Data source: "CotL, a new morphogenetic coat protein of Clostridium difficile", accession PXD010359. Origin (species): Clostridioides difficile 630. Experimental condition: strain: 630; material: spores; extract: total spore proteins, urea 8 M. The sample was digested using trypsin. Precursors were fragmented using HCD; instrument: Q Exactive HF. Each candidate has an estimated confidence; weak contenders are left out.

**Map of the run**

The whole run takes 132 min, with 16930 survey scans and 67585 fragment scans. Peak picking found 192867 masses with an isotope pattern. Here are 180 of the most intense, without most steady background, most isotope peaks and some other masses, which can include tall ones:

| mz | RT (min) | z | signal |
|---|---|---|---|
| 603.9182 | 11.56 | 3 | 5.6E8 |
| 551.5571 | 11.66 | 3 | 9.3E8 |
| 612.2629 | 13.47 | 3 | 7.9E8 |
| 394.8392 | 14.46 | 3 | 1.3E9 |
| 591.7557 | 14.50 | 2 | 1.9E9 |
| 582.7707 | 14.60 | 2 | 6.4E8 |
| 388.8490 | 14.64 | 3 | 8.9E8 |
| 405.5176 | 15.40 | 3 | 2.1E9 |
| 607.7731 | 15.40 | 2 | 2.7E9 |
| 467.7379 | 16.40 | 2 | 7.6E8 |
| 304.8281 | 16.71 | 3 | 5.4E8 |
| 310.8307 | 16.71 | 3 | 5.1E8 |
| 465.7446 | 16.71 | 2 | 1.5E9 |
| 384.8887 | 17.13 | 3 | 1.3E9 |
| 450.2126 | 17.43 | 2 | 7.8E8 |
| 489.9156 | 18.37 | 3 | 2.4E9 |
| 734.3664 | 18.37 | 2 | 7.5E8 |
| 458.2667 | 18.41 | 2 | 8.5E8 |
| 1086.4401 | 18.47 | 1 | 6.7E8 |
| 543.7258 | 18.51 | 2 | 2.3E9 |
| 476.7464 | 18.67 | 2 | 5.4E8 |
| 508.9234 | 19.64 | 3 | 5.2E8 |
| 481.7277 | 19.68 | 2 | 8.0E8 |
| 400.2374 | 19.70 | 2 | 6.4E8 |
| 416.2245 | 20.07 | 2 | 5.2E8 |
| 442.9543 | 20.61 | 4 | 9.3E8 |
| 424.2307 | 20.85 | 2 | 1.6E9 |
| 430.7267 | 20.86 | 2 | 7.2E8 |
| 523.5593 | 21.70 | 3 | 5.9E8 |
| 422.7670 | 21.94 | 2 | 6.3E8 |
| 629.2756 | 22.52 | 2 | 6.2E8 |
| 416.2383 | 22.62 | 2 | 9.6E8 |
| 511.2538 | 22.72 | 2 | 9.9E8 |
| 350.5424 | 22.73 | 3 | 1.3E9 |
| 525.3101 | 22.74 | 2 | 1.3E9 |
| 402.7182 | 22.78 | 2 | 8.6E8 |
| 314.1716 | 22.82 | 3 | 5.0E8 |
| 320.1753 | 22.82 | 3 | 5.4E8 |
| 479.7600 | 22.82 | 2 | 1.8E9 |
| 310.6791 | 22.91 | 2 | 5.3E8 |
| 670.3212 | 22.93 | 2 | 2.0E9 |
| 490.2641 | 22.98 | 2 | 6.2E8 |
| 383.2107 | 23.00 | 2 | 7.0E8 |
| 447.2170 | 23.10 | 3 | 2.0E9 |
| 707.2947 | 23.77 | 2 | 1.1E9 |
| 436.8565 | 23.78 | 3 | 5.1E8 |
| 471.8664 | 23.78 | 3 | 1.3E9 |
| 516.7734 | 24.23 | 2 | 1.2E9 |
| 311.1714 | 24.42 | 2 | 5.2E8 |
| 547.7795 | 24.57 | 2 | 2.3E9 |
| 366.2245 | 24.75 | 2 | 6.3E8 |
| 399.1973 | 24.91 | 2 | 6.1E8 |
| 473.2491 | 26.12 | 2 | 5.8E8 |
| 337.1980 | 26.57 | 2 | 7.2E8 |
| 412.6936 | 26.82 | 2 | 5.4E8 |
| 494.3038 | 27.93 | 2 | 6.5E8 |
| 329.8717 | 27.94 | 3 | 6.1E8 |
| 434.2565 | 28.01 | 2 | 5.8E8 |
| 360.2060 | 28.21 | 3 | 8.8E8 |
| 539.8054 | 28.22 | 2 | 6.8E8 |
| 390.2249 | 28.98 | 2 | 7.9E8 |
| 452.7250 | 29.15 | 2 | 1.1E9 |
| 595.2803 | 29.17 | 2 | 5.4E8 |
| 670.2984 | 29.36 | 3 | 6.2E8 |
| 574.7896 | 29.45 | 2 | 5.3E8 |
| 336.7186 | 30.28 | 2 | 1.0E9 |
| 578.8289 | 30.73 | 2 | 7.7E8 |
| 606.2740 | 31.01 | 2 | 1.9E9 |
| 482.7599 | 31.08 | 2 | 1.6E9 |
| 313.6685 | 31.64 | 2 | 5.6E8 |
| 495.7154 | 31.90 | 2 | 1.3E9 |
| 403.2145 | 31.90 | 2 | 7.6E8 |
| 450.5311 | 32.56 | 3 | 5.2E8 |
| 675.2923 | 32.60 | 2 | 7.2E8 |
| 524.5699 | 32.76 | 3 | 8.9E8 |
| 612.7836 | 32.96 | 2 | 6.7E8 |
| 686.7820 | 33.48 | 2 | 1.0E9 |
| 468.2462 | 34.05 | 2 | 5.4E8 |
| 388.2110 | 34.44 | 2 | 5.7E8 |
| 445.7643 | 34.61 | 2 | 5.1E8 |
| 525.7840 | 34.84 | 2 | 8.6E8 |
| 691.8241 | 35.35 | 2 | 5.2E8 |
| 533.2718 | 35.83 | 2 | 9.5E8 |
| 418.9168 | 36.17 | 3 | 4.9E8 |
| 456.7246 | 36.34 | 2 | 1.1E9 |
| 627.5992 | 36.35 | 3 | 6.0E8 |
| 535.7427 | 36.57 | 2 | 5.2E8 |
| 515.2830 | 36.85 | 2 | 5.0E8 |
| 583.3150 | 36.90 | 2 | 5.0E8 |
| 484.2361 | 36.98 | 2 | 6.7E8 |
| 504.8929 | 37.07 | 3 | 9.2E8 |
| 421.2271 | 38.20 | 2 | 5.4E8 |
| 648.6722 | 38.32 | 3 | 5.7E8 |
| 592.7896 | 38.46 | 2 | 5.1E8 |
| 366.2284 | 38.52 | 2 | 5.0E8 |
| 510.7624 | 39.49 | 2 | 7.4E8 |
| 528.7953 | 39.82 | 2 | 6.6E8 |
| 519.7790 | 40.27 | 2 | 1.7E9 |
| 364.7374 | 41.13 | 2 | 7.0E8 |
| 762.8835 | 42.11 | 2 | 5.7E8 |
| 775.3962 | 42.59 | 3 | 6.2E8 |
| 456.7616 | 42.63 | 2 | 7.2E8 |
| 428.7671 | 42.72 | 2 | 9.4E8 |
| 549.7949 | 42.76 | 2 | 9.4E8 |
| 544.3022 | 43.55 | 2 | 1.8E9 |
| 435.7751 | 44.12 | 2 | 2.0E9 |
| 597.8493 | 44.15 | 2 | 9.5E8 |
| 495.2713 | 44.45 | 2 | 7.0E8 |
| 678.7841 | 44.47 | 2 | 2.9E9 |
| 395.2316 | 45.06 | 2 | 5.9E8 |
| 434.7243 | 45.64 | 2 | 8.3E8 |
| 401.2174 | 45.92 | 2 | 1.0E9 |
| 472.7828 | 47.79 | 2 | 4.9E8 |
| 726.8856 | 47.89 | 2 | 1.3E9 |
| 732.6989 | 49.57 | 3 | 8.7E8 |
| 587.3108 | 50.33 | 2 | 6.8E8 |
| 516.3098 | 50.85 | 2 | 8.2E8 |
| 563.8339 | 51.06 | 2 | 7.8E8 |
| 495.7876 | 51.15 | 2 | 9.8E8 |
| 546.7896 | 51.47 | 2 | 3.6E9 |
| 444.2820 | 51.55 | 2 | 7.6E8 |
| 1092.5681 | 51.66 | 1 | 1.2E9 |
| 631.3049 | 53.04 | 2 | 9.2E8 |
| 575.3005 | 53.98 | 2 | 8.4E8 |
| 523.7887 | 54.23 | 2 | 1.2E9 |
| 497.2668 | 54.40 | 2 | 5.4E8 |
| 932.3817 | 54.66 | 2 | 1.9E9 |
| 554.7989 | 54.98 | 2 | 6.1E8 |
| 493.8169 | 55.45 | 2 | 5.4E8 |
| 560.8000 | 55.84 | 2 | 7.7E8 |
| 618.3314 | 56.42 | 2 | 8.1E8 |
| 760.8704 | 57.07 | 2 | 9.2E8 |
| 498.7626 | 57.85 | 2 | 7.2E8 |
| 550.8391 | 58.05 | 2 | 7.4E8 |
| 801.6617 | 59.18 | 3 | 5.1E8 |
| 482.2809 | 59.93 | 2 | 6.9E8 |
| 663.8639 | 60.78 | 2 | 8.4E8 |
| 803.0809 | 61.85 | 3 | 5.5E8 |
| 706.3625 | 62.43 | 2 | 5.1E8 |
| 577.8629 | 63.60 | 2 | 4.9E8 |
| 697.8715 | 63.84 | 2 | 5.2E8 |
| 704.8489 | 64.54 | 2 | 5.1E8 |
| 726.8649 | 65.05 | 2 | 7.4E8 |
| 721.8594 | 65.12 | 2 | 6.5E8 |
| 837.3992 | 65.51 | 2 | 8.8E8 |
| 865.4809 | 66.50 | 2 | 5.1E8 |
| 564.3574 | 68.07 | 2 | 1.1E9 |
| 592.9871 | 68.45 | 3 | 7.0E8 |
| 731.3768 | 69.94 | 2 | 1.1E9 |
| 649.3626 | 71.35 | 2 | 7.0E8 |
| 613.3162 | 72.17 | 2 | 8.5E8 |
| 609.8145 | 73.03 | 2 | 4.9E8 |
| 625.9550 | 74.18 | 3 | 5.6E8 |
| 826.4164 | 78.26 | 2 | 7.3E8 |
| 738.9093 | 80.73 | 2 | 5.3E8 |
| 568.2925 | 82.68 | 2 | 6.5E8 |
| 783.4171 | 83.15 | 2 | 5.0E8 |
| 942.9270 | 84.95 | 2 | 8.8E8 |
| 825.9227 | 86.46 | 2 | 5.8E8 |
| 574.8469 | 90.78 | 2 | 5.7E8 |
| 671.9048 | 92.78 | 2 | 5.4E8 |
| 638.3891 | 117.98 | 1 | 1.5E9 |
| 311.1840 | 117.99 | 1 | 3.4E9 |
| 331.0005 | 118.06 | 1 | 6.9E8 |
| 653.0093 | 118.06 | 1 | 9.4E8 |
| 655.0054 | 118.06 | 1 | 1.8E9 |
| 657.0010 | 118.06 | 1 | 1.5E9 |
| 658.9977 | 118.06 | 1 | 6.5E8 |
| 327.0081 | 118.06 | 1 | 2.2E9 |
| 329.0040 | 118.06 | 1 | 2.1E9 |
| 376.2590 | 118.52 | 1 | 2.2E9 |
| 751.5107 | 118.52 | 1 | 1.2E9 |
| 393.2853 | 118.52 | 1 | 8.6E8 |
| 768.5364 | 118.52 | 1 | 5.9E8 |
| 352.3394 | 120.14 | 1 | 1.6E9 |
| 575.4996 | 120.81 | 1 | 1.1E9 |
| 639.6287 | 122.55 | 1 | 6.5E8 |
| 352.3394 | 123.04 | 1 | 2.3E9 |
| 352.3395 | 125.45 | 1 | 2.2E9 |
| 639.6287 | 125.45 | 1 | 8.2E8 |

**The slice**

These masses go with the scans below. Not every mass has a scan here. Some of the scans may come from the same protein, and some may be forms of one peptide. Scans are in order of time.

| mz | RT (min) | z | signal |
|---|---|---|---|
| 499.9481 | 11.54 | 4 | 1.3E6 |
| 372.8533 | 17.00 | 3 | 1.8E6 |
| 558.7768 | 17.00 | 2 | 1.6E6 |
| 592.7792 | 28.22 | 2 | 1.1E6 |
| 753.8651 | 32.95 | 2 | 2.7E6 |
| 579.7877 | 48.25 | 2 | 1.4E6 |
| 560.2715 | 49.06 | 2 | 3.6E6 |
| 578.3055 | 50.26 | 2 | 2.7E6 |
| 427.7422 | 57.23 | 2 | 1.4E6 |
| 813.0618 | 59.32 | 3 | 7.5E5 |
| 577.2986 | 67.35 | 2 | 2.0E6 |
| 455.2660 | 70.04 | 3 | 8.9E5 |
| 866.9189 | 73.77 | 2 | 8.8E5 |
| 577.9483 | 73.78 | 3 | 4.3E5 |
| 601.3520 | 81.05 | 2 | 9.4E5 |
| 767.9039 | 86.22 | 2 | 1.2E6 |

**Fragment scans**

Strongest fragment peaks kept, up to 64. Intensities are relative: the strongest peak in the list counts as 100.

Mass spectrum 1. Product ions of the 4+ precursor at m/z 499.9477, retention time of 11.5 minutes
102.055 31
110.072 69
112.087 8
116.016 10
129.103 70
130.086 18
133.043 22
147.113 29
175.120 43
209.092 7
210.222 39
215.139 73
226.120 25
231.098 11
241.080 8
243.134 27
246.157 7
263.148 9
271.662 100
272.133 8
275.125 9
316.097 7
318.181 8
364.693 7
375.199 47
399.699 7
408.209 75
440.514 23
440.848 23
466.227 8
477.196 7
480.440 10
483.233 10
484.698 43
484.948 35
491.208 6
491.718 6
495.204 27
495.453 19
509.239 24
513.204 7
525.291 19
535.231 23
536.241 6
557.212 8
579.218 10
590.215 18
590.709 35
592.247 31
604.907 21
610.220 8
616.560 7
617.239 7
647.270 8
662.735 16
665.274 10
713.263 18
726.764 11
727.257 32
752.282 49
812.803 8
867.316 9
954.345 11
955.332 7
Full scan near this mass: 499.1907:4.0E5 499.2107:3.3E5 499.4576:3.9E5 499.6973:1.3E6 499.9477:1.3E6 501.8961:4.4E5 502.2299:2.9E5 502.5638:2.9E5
Ion assignments: none
Top hit: no reliable match

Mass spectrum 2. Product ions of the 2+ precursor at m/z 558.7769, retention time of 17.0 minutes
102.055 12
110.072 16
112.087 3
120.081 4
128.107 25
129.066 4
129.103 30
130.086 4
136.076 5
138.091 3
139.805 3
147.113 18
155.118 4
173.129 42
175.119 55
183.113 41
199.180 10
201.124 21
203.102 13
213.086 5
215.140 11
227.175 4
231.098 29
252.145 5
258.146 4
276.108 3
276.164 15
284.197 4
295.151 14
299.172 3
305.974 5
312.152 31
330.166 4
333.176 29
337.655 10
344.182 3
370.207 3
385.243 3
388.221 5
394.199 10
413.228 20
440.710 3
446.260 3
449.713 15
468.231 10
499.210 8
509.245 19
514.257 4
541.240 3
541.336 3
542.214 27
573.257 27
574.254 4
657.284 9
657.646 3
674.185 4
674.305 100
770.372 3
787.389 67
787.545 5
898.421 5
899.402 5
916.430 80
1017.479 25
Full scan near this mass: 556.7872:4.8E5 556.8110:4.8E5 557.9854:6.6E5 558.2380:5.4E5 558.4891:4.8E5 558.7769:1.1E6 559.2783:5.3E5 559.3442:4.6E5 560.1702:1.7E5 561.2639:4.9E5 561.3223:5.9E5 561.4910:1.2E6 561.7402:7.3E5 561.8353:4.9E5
Ion assignments: 102.055 (imm. E); 110.072 (imm. H); 112.087 (imm. R-17); 173.129 (a2); 175.119 (y1); 183.113 (b2-18); 201.124 (b2); 203.102 (int(TE-28)); 213.086 (int(TE-18)); 215.140 (int(IT)); 231.098 (int(TE)); 276.164 (y2); 312.152 (b3-18); 330.166 (b3); 337.655 (y5(2+)); 344.182 (int(TEI)); 394.199 (y6(2+)); 413.228 (y3); 449.713 (y7-18(2+)); 509.245 (y8(2+)); 573.257 (y4); 657.284 (y5-17); 674.305 (y5); 787.389 (y6); 898.421 (y7-18); 899.402 (y7-17); 916.430 (y7); 1017.479 (y8)
Top hit: VTEITC(cam)HTR
Match confidence: 99%
From: CoA enzyme activase (CD630_17500, Q186V6)

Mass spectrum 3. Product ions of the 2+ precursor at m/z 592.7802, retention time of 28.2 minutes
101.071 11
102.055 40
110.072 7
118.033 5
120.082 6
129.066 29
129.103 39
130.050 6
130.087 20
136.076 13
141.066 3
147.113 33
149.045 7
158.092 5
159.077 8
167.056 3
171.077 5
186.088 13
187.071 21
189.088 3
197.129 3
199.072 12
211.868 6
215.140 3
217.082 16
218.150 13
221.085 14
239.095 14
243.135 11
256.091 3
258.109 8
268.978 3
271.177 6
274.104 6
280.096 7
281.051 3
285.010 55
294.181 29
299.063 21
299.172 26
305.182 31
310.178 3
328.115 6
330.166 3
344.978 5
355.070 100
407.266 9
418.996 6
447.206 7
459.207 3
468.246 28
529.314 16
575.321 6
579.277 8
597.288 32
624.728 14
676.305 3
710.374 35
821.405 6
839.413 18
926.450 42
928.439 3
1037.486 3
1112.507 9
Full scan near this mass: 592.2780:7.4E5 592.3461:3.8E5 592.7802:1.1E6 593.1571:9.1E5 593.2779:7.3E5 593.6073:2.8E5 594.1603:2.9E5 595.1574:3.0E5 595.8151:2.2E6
Ion assignments: 101.071 (a2); 102.055 (imm. E); 129.066 (b2); 129.103 (y1-18); 130.087 (y1-17); 136.076 (imm. Y); 147.113 (y1); 218.150 (y2); 256.091 (int(GES-18)); 258.109 (b3); 274.104 (int(GES)); 305.182 (y3); 330.166 (int(SEL)); 459.207 (int(ESEL)); 468.246 (y4); 579.277 (y5-18); 597.288 (y5); 710.374 (y6); 821.405 (y7-18); 839.413 (y7); 926.450 (y8); 1037.486 (y9-18); 1112.507 (y10)
Top hit: AGESELEYSAK selected as M+1
Match confidence: 99%
From: ABC-type transport system, multidrug-family ATP-binding/permease protein (CD630_28180, Q183Q4)

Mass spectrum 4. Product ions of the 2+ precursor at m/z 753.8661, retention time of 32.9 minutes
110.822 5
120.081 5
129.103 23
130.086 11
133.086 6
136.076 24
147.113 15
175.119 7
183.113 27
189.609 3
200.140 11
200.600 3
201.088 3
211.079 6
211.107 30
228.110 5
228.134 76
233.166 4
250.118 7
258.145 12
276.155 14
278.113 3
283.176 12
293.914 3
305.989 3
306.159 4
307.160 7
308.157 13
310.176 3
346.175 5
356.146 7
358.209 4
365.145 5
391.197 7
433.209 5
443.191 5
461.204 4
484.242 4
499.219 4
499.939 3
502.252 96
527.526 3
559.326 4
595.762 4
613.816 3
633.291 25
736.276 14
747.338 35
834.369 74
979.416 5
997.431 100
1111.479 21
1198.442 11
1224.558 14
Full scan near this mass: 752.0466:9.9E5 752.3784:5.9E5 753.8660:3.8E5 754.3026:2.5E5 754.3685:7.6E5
Ion assignments: none
Top hit: unidentified

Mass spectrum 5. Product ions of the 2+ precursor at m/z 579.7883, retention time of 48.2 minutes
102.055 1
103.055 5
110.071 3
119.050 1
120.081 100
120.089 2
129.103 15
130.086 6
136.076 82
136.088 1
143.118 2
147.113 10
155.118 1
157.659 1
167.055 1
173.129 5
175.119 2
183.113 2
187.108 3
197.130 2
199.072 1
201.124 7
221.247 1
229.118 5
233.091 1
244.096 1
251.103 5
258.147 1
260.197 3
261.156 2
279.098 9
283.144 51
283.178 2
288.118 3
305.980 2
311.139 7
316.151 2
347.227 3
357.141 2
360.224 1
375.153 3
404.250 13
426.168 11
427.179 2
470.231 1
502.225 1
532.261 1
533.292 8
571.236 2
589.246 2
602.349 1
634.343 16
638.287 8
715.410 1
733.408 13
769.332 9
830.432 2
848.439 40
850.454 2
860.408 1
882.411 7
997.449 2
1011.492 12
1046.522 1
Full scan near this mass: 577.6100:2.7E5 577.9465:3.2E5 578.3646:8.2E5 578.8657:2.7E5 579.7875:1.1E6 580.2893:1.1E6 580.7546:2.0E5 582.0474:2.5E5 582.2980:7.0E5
Ion assignments: 102.055 (imm. E); 120.081 (imm. F); 129.103 (y1-18); 130.086 (y1-17); 136.076 (imm. Y); 147.113 (y1); 173.129 (int(VT-28)); 183.113 (int(VT-18)); 201.124 (int(VT)); 251.103 (int(YD-28)); 258.147 (y5-18(2+)); 260.197 (y2); 279.098 (int(YD)); 283.144 (a2); 288.118 (int(TEG)); 311.139 (b2); 316.151 (int(DVT)); 347.227 (y3); 375.153 (int(TEGS)); 404.250 (y4); 426.168 (b3); 533.292 (y5); 634.343 (y6); 715.410 (y7-18); 733.408 (y7); 830.432 (y8-18); 848.439 (y8); 1011.492 (y9)
Top hit: FYDVTEGSIK
Match confidence: 99%
From: ABC-type transport system, multidrug-family ATP-binding/permease protein (CD630_28180, Q183Q4)

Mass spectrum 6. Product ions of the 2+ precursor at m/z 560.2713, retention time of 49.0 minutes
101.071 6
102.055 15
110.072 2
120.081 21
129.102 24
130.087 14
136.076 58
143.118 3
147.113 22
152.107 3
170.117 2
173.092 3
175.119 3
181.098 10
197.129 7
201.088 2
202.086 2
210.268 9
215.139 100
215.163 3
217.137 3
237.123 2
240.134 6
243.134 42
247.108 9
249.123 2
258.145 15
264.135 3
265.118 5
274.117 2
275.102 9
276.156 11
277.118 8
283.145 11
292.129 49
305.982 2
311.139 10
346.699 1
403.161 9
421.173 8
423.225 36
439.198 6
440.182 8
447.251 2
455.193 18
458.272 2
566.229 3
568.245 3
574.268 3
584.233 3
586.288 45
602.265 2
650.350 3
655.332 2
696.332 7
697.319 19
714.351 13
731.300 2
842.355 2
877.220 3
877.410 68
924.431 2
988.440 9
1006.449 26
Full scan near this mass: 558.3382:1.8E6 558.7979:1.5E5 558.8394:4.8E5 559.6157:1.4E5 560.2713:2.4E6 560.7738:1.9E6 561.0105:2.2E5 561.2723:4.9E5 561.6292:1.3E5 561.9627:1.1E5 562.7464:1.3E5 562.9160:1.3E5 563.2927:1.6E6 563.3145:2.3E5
Ion assignments: 101.071 (imm. Q); 102.055 (imm. E); 120.081 (imm. F); 129.102 (y1-18); 130.087 (y1-17); 136.076 (imm. Y); 147.113 (y1); 215.139 (a2); 243.134 (b2); 249.123 (int(FE-28)); 258.145 (y2-18); 264.135 (int(YQ-28)); 276.156 (y2); 277.118 (int(FE)); 283.145 (int(YF-28)); 292.129 (int(YQ)); 311.139 (int(YF)); 403.161 (int(EYQ-18)); 421.173 (int(EYQ)); 423.225 (y3); 439.198 (int(QYF)); 440.182 (int(YFE)); 455.193 (int(YQY)); 568.245 (int(QYFE)); 584.233 (int(EYQY)); 586.288 (y4); 602.265 (int(YQYF)); 696.332 (y5-18); 697.319 (b5); 714.351 (y5); 877.410 (y6); 988.440 (y7-18); 1006.449 (y7)
Top hit: LEYQYFEK
Match confidence: 99%
From: FMN dependent NADH:quinone oxidoreductase (azoR, Q18C63)

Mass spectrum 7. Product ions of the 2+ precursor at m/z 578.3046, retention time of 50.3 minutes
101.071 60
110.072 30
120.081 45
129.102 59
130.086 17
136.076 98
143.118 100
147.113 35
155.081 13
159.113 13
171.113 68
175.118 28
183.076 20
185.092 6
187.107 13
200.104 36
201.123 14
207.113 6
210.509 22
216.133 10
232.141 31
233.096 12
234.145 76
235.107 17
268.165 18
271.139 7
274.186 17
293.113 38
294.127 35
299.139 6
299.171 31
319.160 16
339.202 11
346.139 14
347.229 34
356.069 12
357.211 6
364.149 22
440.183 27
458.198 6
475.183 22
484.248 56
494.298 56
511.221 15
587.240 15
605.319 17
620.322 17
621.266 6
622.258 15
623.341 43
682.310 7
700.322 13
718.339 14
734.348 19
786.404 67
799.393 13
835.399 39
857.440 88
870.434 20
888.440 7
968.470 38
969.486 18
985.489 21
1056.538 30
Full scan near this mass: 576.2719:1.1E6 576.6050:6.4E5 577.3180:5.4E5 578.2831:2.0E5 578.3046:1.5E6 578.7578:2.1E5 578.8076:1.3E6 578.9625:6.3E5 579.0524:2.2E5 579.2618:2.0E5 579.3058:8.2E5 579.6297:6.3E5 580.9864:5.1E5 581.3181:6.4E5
Ion assignments: 101.071 (imm. Q); 120.081 (imm. F); 129.102 (y1-18); 130.086 (y1-17); 136.076 (imm. Y); 143.118 (a2); 147.113 (y1); 171.113 (b2); 200.104 (int(AQ)); 201.123 (int(IS)); 207.113 (int(AY-28)); 216.133 (y2-18); 234.145 (y2); 235.107 (int(AY)); 271.139 (int(AQA)); 293.113 (int(YE)); 299.171 (b3); 346.139 (int(AYE-18)); 347.229 (y3); 364.149 (int(AYE)); 440.183 (int(YEF)); 484.248 (y8-18(2+)); 494.298 (y4); 511.221 (int(AYEF)); 623.341 (y5); 786.404 (y6); 857.440 (y7); 968.470 (y8-17); 1056.538 (y9)
Top hit: VAQAYEFISK
Match confidence: 99%
From: ABC-type transport system, multidrug-family ATP-binding/permease protein (CD630_28180, Q183Q4)

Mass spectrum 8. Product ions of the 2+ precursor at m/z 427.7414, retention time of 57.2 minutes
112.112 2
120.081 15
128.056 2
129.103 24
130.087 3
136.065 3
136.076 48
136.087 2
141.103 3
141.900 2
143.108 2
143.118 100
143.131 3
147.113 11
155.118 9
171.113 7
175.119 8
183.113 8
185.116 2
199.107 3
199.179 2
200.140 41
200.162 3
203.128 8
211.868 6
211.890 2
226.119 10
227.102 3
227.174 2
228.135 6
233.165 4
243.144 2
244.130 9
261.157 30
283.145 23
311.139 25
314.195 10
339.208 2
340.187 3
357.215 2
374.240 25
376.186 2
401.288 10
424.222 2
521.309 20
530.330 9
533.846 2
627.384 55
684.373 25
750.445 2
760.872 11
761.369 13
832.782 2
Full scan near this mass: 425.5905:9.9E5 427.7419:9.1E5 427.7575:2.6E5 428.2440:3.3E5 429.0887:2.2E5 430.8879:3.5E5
Ion assignments: 120.081 (imm. F); 129.103 (y1-18); 130.087 (y1-17); 136.076 (imm. Y); 143.118 (a2); 147.113 (y1); 171.113 (b2); 200.140 (int(LN-28)); 228.135 (int(LN)); 243.144 (y2-18); 244.130 (y2-17); 261.157 (y2); 283.145 (int(YF-28)); 311.139 (int(YF)); 357.215 (y3-17); 374.240 (y3); 424.222 (int(IYF)); 521.309 (y4); 684.373 (y5)
Top hit: GIYFLNK
Match confidence: 90%
From: CoA enzyme activase (CD630_17500, Q186V6)

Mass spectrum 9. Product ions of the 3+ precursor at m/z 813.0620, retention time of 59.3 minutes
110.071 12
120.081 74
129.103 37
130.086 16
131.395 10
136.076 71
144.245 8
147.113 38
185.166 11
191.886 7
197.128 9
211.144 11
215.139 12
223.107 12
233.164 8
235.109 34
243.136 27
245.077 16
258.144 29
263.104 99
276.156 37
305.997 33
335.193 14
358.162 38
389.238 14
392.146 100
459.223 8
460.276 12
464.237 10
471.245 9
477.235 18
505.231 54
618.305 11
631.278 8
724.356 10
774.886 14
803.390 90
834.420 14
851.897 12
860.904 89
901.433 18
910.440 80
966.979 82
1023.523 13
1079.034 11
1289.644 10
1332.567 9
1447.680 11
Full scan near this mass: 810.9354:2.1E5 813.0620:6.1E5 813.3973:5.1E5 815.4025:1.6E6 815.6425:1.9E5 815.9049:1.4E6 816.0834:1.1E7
Ion assignments: 120.081 (imm. F); 129.103 (y1-18); 130.086 (y1-17); 147.113 (y1); 215.139 (int(EL-28)); 235.109 (a2); 243.136 (int(EL)); 245.077 (int(DE)); 258.144 (y2-18); 263.104 (b2); 276.156 (y2); 358.162 (int(DEL)); 389.238 (y3); 392.146 (b3); 460.276 (y4); 471.245 (int(DELL)); 477.235 (a4); 505.231 (b4); 724.356 (y13(2+)); 774.886 (y14(2+)); 803.390 (y15(2+)); 851.897 (y16-18(2+)); 860.904 (y16(2+)); 901.433 (y17-18(2+)); 910.440 (y17(2+)); 966.979 (y18(2+)); 1023.523 (y19(2+)); 1079.034 (y20-18(2+)); 1289.644 (y11)
Top hit: FDELLVDGTGTSEEERQAAIEK
Match confidence: 99%
From: FMN dependent NADH:quinone oxidoreductase (azoR, Q18C63)

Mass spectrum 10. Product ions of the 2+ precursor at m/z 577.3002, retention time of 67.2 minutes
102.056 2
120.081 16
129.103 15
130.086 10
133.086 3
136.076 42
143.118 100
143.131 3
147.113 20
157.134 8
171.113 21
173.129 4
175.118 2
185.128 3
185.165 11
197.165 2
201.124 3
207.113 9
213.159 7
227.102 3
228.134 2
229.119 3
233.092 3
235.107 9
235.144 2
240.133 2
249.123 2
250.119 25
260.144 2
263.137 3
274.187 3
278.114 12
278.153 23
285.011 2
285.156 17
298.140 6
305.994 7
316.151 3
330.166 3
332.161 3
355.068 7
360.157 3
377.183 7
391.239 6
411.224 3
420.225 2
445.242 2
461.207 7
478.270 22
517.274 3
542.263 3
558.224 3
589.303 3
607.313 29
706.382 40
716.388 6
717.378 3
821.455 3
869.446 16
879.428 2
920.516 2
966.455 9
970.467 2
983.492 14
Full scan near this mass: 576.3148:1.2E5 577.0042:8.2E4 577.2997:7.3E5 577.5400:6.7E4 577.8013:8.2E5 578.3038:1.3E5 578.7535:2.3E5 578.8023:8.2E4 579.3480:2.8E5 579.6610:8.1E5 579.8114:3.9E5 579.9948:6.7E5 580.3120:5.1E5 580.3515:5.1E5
Ion assignments: 102.056 (imm. E); 129.103 (y1-18); 130.086 (y1-17); 136.076 (imm. Y); 143.118 (a2); 147.113 (y1); 171.113 (b2); 173.129 (int(SI-28)); 201.124 (int(SI)); 228.134 (int(LN)); 229.119 (int(VE)); 235.144 (int(YV-28)); 250.119 (int(NY-28)); 260.144 (y2-18); 263.137 (int(YV)); 278.114 (int(NY)); 278.153 (y2); 285.156 (b3); 298.140 (int(VES-18)); 316.151 (int(VES)); 330.166 (int(ESI)); 377.183 (int(NYV)); 391.239 (y3); 461.207 (int(ESIM)); 478.270 (y4); 589.303 (y5-18); 607.313 (y5); 706.382 (y6); 869.446 (y7); 966.455 (y8-17); 983.492 (y8)
Top hit: GLNYVESIMK
Match confidence: 99%
From: FMN dependent NADH:quinone oxidoreductase (azoR, Q18C63)

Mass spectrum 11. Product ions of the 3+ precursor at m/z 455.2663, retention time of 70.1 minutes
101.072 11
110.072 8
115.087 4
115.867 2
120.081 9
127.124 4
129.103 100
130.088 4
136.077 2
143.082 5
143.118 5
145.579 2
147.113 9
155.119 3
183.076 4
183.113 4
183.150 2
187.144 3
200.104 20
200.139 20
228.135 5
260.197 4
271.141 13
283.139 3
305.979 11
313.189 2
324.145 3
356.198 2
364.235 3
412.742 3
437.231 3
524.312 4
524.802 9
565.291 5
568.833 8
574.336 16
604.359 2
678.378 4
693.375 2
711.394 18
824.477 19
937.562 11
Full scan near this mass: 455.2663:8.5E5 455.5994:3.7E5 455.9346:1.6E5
Ion assignments: none
Top hit: not identified

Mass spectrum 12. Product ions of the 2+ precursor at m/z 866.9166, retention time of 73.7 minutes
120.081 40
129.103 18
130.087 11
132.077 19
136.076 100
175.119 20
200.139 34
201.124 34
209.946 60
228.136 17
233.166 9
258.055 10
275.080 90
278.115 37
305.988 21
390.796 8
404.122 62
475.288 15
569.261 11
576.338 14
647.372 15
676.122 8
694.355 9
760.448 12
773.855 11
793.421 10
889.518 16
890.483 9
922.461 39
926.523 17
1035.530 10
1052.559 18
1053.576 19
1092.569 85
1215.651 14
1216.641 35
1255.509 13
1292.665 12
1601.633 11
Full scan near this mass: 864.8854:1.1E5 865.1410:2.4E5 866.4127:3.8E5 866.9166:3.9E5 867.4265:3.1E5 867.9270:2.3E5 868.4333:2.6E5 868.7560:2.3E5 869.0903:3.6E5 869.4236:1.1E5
Ion assignments: 129.103 (y1-18); 130.087 (y1-17); 136.076 (imm. Y); 258.055 (b2-17); 275.080 (b2); 404.122 (b3); 475.288 (y4); 569.261 (int(EIYY)); 576.338 (y5); 647.372 (y6); 760.448 (y7); 1035.530 (y9-17); 1052.559 (y9)
Top hit: NC(cam)EIYYEIATSQLK selected as M+1
Match confidence: 99%
From: ABC-type transport system, multidrug-family ATP-binding/permease protein (CD630_28180, Q183Q4)

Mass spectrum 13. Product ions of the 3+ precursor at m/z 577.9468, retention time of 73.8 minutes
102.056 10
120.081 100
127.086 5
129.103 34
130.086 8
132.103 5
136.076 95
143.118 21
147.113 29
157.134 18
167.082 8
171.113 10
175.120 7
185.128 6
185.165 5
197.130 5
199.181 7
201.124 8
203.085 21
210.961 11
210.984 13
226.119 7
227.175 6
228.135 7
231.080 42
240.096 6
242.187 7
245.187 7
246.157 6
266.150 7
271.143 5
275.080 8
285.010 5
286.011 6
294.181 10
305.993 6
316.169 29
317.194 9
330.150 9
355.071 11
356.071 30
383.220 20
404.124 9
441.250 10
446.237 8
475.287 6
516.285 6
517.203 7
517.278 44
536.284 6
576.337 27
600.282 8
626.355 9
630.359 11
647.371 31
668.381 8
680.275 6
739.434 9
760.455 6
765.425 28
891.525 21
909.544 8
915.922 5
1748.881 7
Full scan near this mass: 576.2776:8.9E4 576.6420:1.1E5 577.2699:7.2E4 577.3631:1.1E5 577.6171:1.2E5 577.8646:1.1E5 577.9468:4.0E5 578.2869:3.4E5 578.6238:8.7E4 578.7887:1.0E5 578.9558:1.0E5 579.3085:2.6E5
Ion assignments: 102.056 (imm. E); 129.103 (y1-18); 130.086 (y1-17); 136.076 (imm. Y); 147.113 (y1); 242.187 (y2-18); 275.080 (b2); 404.124 (b3); 475.287 (y4); 517.203 (b4); 576.337 (y5); 647.371 (y6); 680.275 (b5); 760.455 (y7)
Top hit: NC(cam)EIYYEIATSQLK
Match confidence: 99%
From: ABC-type transport system, multidrug-family ATP-binding/permease protein (CD630_28180, Q183Q4)

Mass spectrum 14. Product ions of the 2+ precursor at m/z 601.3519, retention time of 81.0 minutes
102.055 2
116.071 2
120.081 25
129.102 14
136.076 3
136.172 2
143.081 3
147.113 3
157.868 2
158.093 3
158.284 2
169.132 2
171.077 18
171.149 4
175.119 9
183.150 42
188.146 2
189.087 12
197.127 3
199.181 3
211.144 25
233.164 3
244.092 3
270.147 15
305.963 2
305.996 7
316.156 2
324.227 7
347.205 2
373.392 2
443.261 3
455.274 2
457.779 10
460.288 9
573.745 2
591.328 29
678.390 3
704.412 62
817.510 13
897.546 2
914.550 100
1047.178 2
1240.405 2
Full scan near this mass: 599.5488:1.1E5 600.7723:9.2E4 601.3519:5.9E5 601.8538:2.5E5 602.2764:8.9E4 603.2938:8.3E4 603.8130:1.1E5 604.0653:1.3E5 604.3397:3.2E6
Ion assignments: 158.093 (y1-17); 169.132 (int(VP-28)); 171.077 (b2-18); 175.119 (y1); 183.150 (int(PI-28)); 189.087 (b2); 197.127 (int(VP)); 211.144 (int(PI)); 270.147 (b3-18); 324.227 (int(PII)); 347.205 (y3); 443.261 (y4-17); 457.779 (y8(2+)); 460.288 (y4); 591.328 (y5); 704.412 (y6); 914.550 (y8)
Top hit: STVPIIMLTAR
Match confidence: 99%
From: Stage 0 sporulation protein A homolog (CD630_10130, Q18AL4)

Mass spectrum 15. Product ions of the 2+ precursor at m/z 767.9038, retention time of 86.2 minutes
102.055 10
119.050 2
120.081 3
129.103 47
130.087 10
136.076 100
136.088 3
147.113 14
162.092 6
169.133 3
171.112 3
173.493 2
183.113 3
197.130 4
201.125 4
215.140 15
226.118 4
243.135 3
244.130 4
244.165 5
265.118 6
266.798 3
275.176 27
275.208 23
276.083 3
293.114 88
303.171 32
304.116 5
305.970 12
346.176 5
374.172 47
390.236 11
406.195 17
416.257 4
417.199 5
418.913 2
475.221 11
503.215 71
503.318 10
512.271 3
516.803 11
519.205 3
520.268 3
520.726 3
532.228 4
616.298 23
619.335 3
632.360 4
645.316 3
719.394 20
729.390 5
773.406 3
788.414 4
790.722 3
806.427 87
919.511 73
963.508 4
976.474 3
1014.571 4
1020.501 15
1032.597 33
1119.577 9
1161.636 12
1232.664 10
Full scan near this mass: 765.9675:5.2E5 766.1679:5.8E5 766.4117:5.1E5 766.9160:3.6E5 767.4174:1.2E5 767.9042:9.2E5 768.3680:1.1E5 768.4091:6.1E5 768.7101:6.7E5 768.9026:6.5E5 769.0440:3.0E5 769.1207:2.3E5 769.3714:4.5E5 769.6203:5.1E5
Ion assignments: 102.055 (imm. E); 129.103 (y1-18); 130.087 (y1-17); 136.076 (imm. Y); 147.113 (y1); 183.113 (a2); 201.125 (int(LS)); 215.140 (int(EL-28)); 243.135 (int(EL)); 244.130 (int(DK)); 265.118 (int(YE-28)); 275.208 (y2); 293.114 (int(YE)); 304.116 (int(SSE)); 346.176 (a3); 374.172 (b3); 390.236 (y3); 406.195 (int(YEL)); 417.199 (int(LSSE)); 475.221 (a4); 503.215 (b4); 503.318 (y4); 516.803 (y9(2+)); 616.298 (b5); 632.360 (y5); 719.394 (y6); 729.390 (b6); 788.414 (y7-18); 806.427 (y7); 919.511 (y8); 1032.597 (y9); 1161.636 (y10)
Top hit: (pyro)-QVYELLSSEIDKK
Match confidence: 99%
From: CoA enzyme activase (CD630_17500, Q186V6)

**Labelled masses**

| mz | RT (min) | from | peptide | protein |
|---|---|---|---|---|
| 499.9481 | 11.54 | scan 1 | unlabelled | - |
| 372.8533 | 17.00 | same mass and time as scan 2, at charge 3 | VTEITC(cam)HTR | CoA enzyme activase (Q186V6) |
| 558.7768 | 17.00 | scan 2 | VTEITC(cam)HTR | CoA enzyme activase (Q186V6) |
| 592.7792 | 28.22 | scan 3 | AGESELEYSAK selected as M+1 | ABC-type transport system, multidrug-family ATP-binding/permease protein (Q183Q4) |
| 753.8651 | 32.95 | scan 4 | unlabelled | - |
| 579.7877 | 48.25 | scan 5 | FYDVTEGSIK | ABC-type transport system, multidrug-family ATP-binding/permease protein (Q183Q4) |
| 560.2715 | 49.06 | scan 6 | LEYQYFEK | azoR |
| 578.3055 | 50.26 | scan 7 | VAQAYEFISK | ABC-type transport system, multidrug-family ATP-binding/permease protein (Q183Q4) |
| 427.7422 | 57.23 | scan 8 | GIYFLNK | CoA enzyme activase (Q186V6) |
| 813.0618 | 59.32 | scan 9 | FDELLVDGTGTSEEERQAAIEK | azoR |
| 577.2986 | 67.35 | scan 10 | GLNYVESIMK | azoR |
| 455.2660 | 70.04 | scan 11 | unlabelled | - |
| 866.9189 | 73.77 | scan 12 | NC(cam)EIYYEIATSQLK selected as M+1 | ABC-type transport system, multidrug-family ATP-binding/permease protein (Q183Q4) |
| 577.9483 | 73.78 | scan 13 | NC(cam)EIYYEIATSQLK | ABC-type transport system, multidrug-family ATP-binding/permease protein (Q183Q4) |
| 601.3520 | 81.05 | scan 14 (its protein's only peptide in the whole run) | STVPIIMLTAR | Stage 0 sporulation protein A homolog (Q18AL4) (rests on one peptide) |
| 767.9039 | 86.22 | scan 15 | (pyro)-QVYELLSSEIDKK | CoA enzyme activase (Q186V6) |

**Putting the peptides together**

- Scans 2, 8 and 15: 3 peptides of CoA enzyme activase (CD630_17500, Q186V6). These scans cover residues 41-53 and 75-90 of its 251 residues.
- Scans 3, 5, 7, 12 and 13: 4 peptides of ABC-type transport system, multidrug-family ATP-binding/permease protein (CD630_28180, Q183Q4). These scans cover residues 382-391, 434-454 and 557-570 of its 575 residues.
- Scans 6, 9 and 10: 3 peptides of FMN dependent NADH:quinone oxidoreductase (azoR, Q18C63). These scans cover residues 53-60, 166-175 and 182-203 of its 217 residues.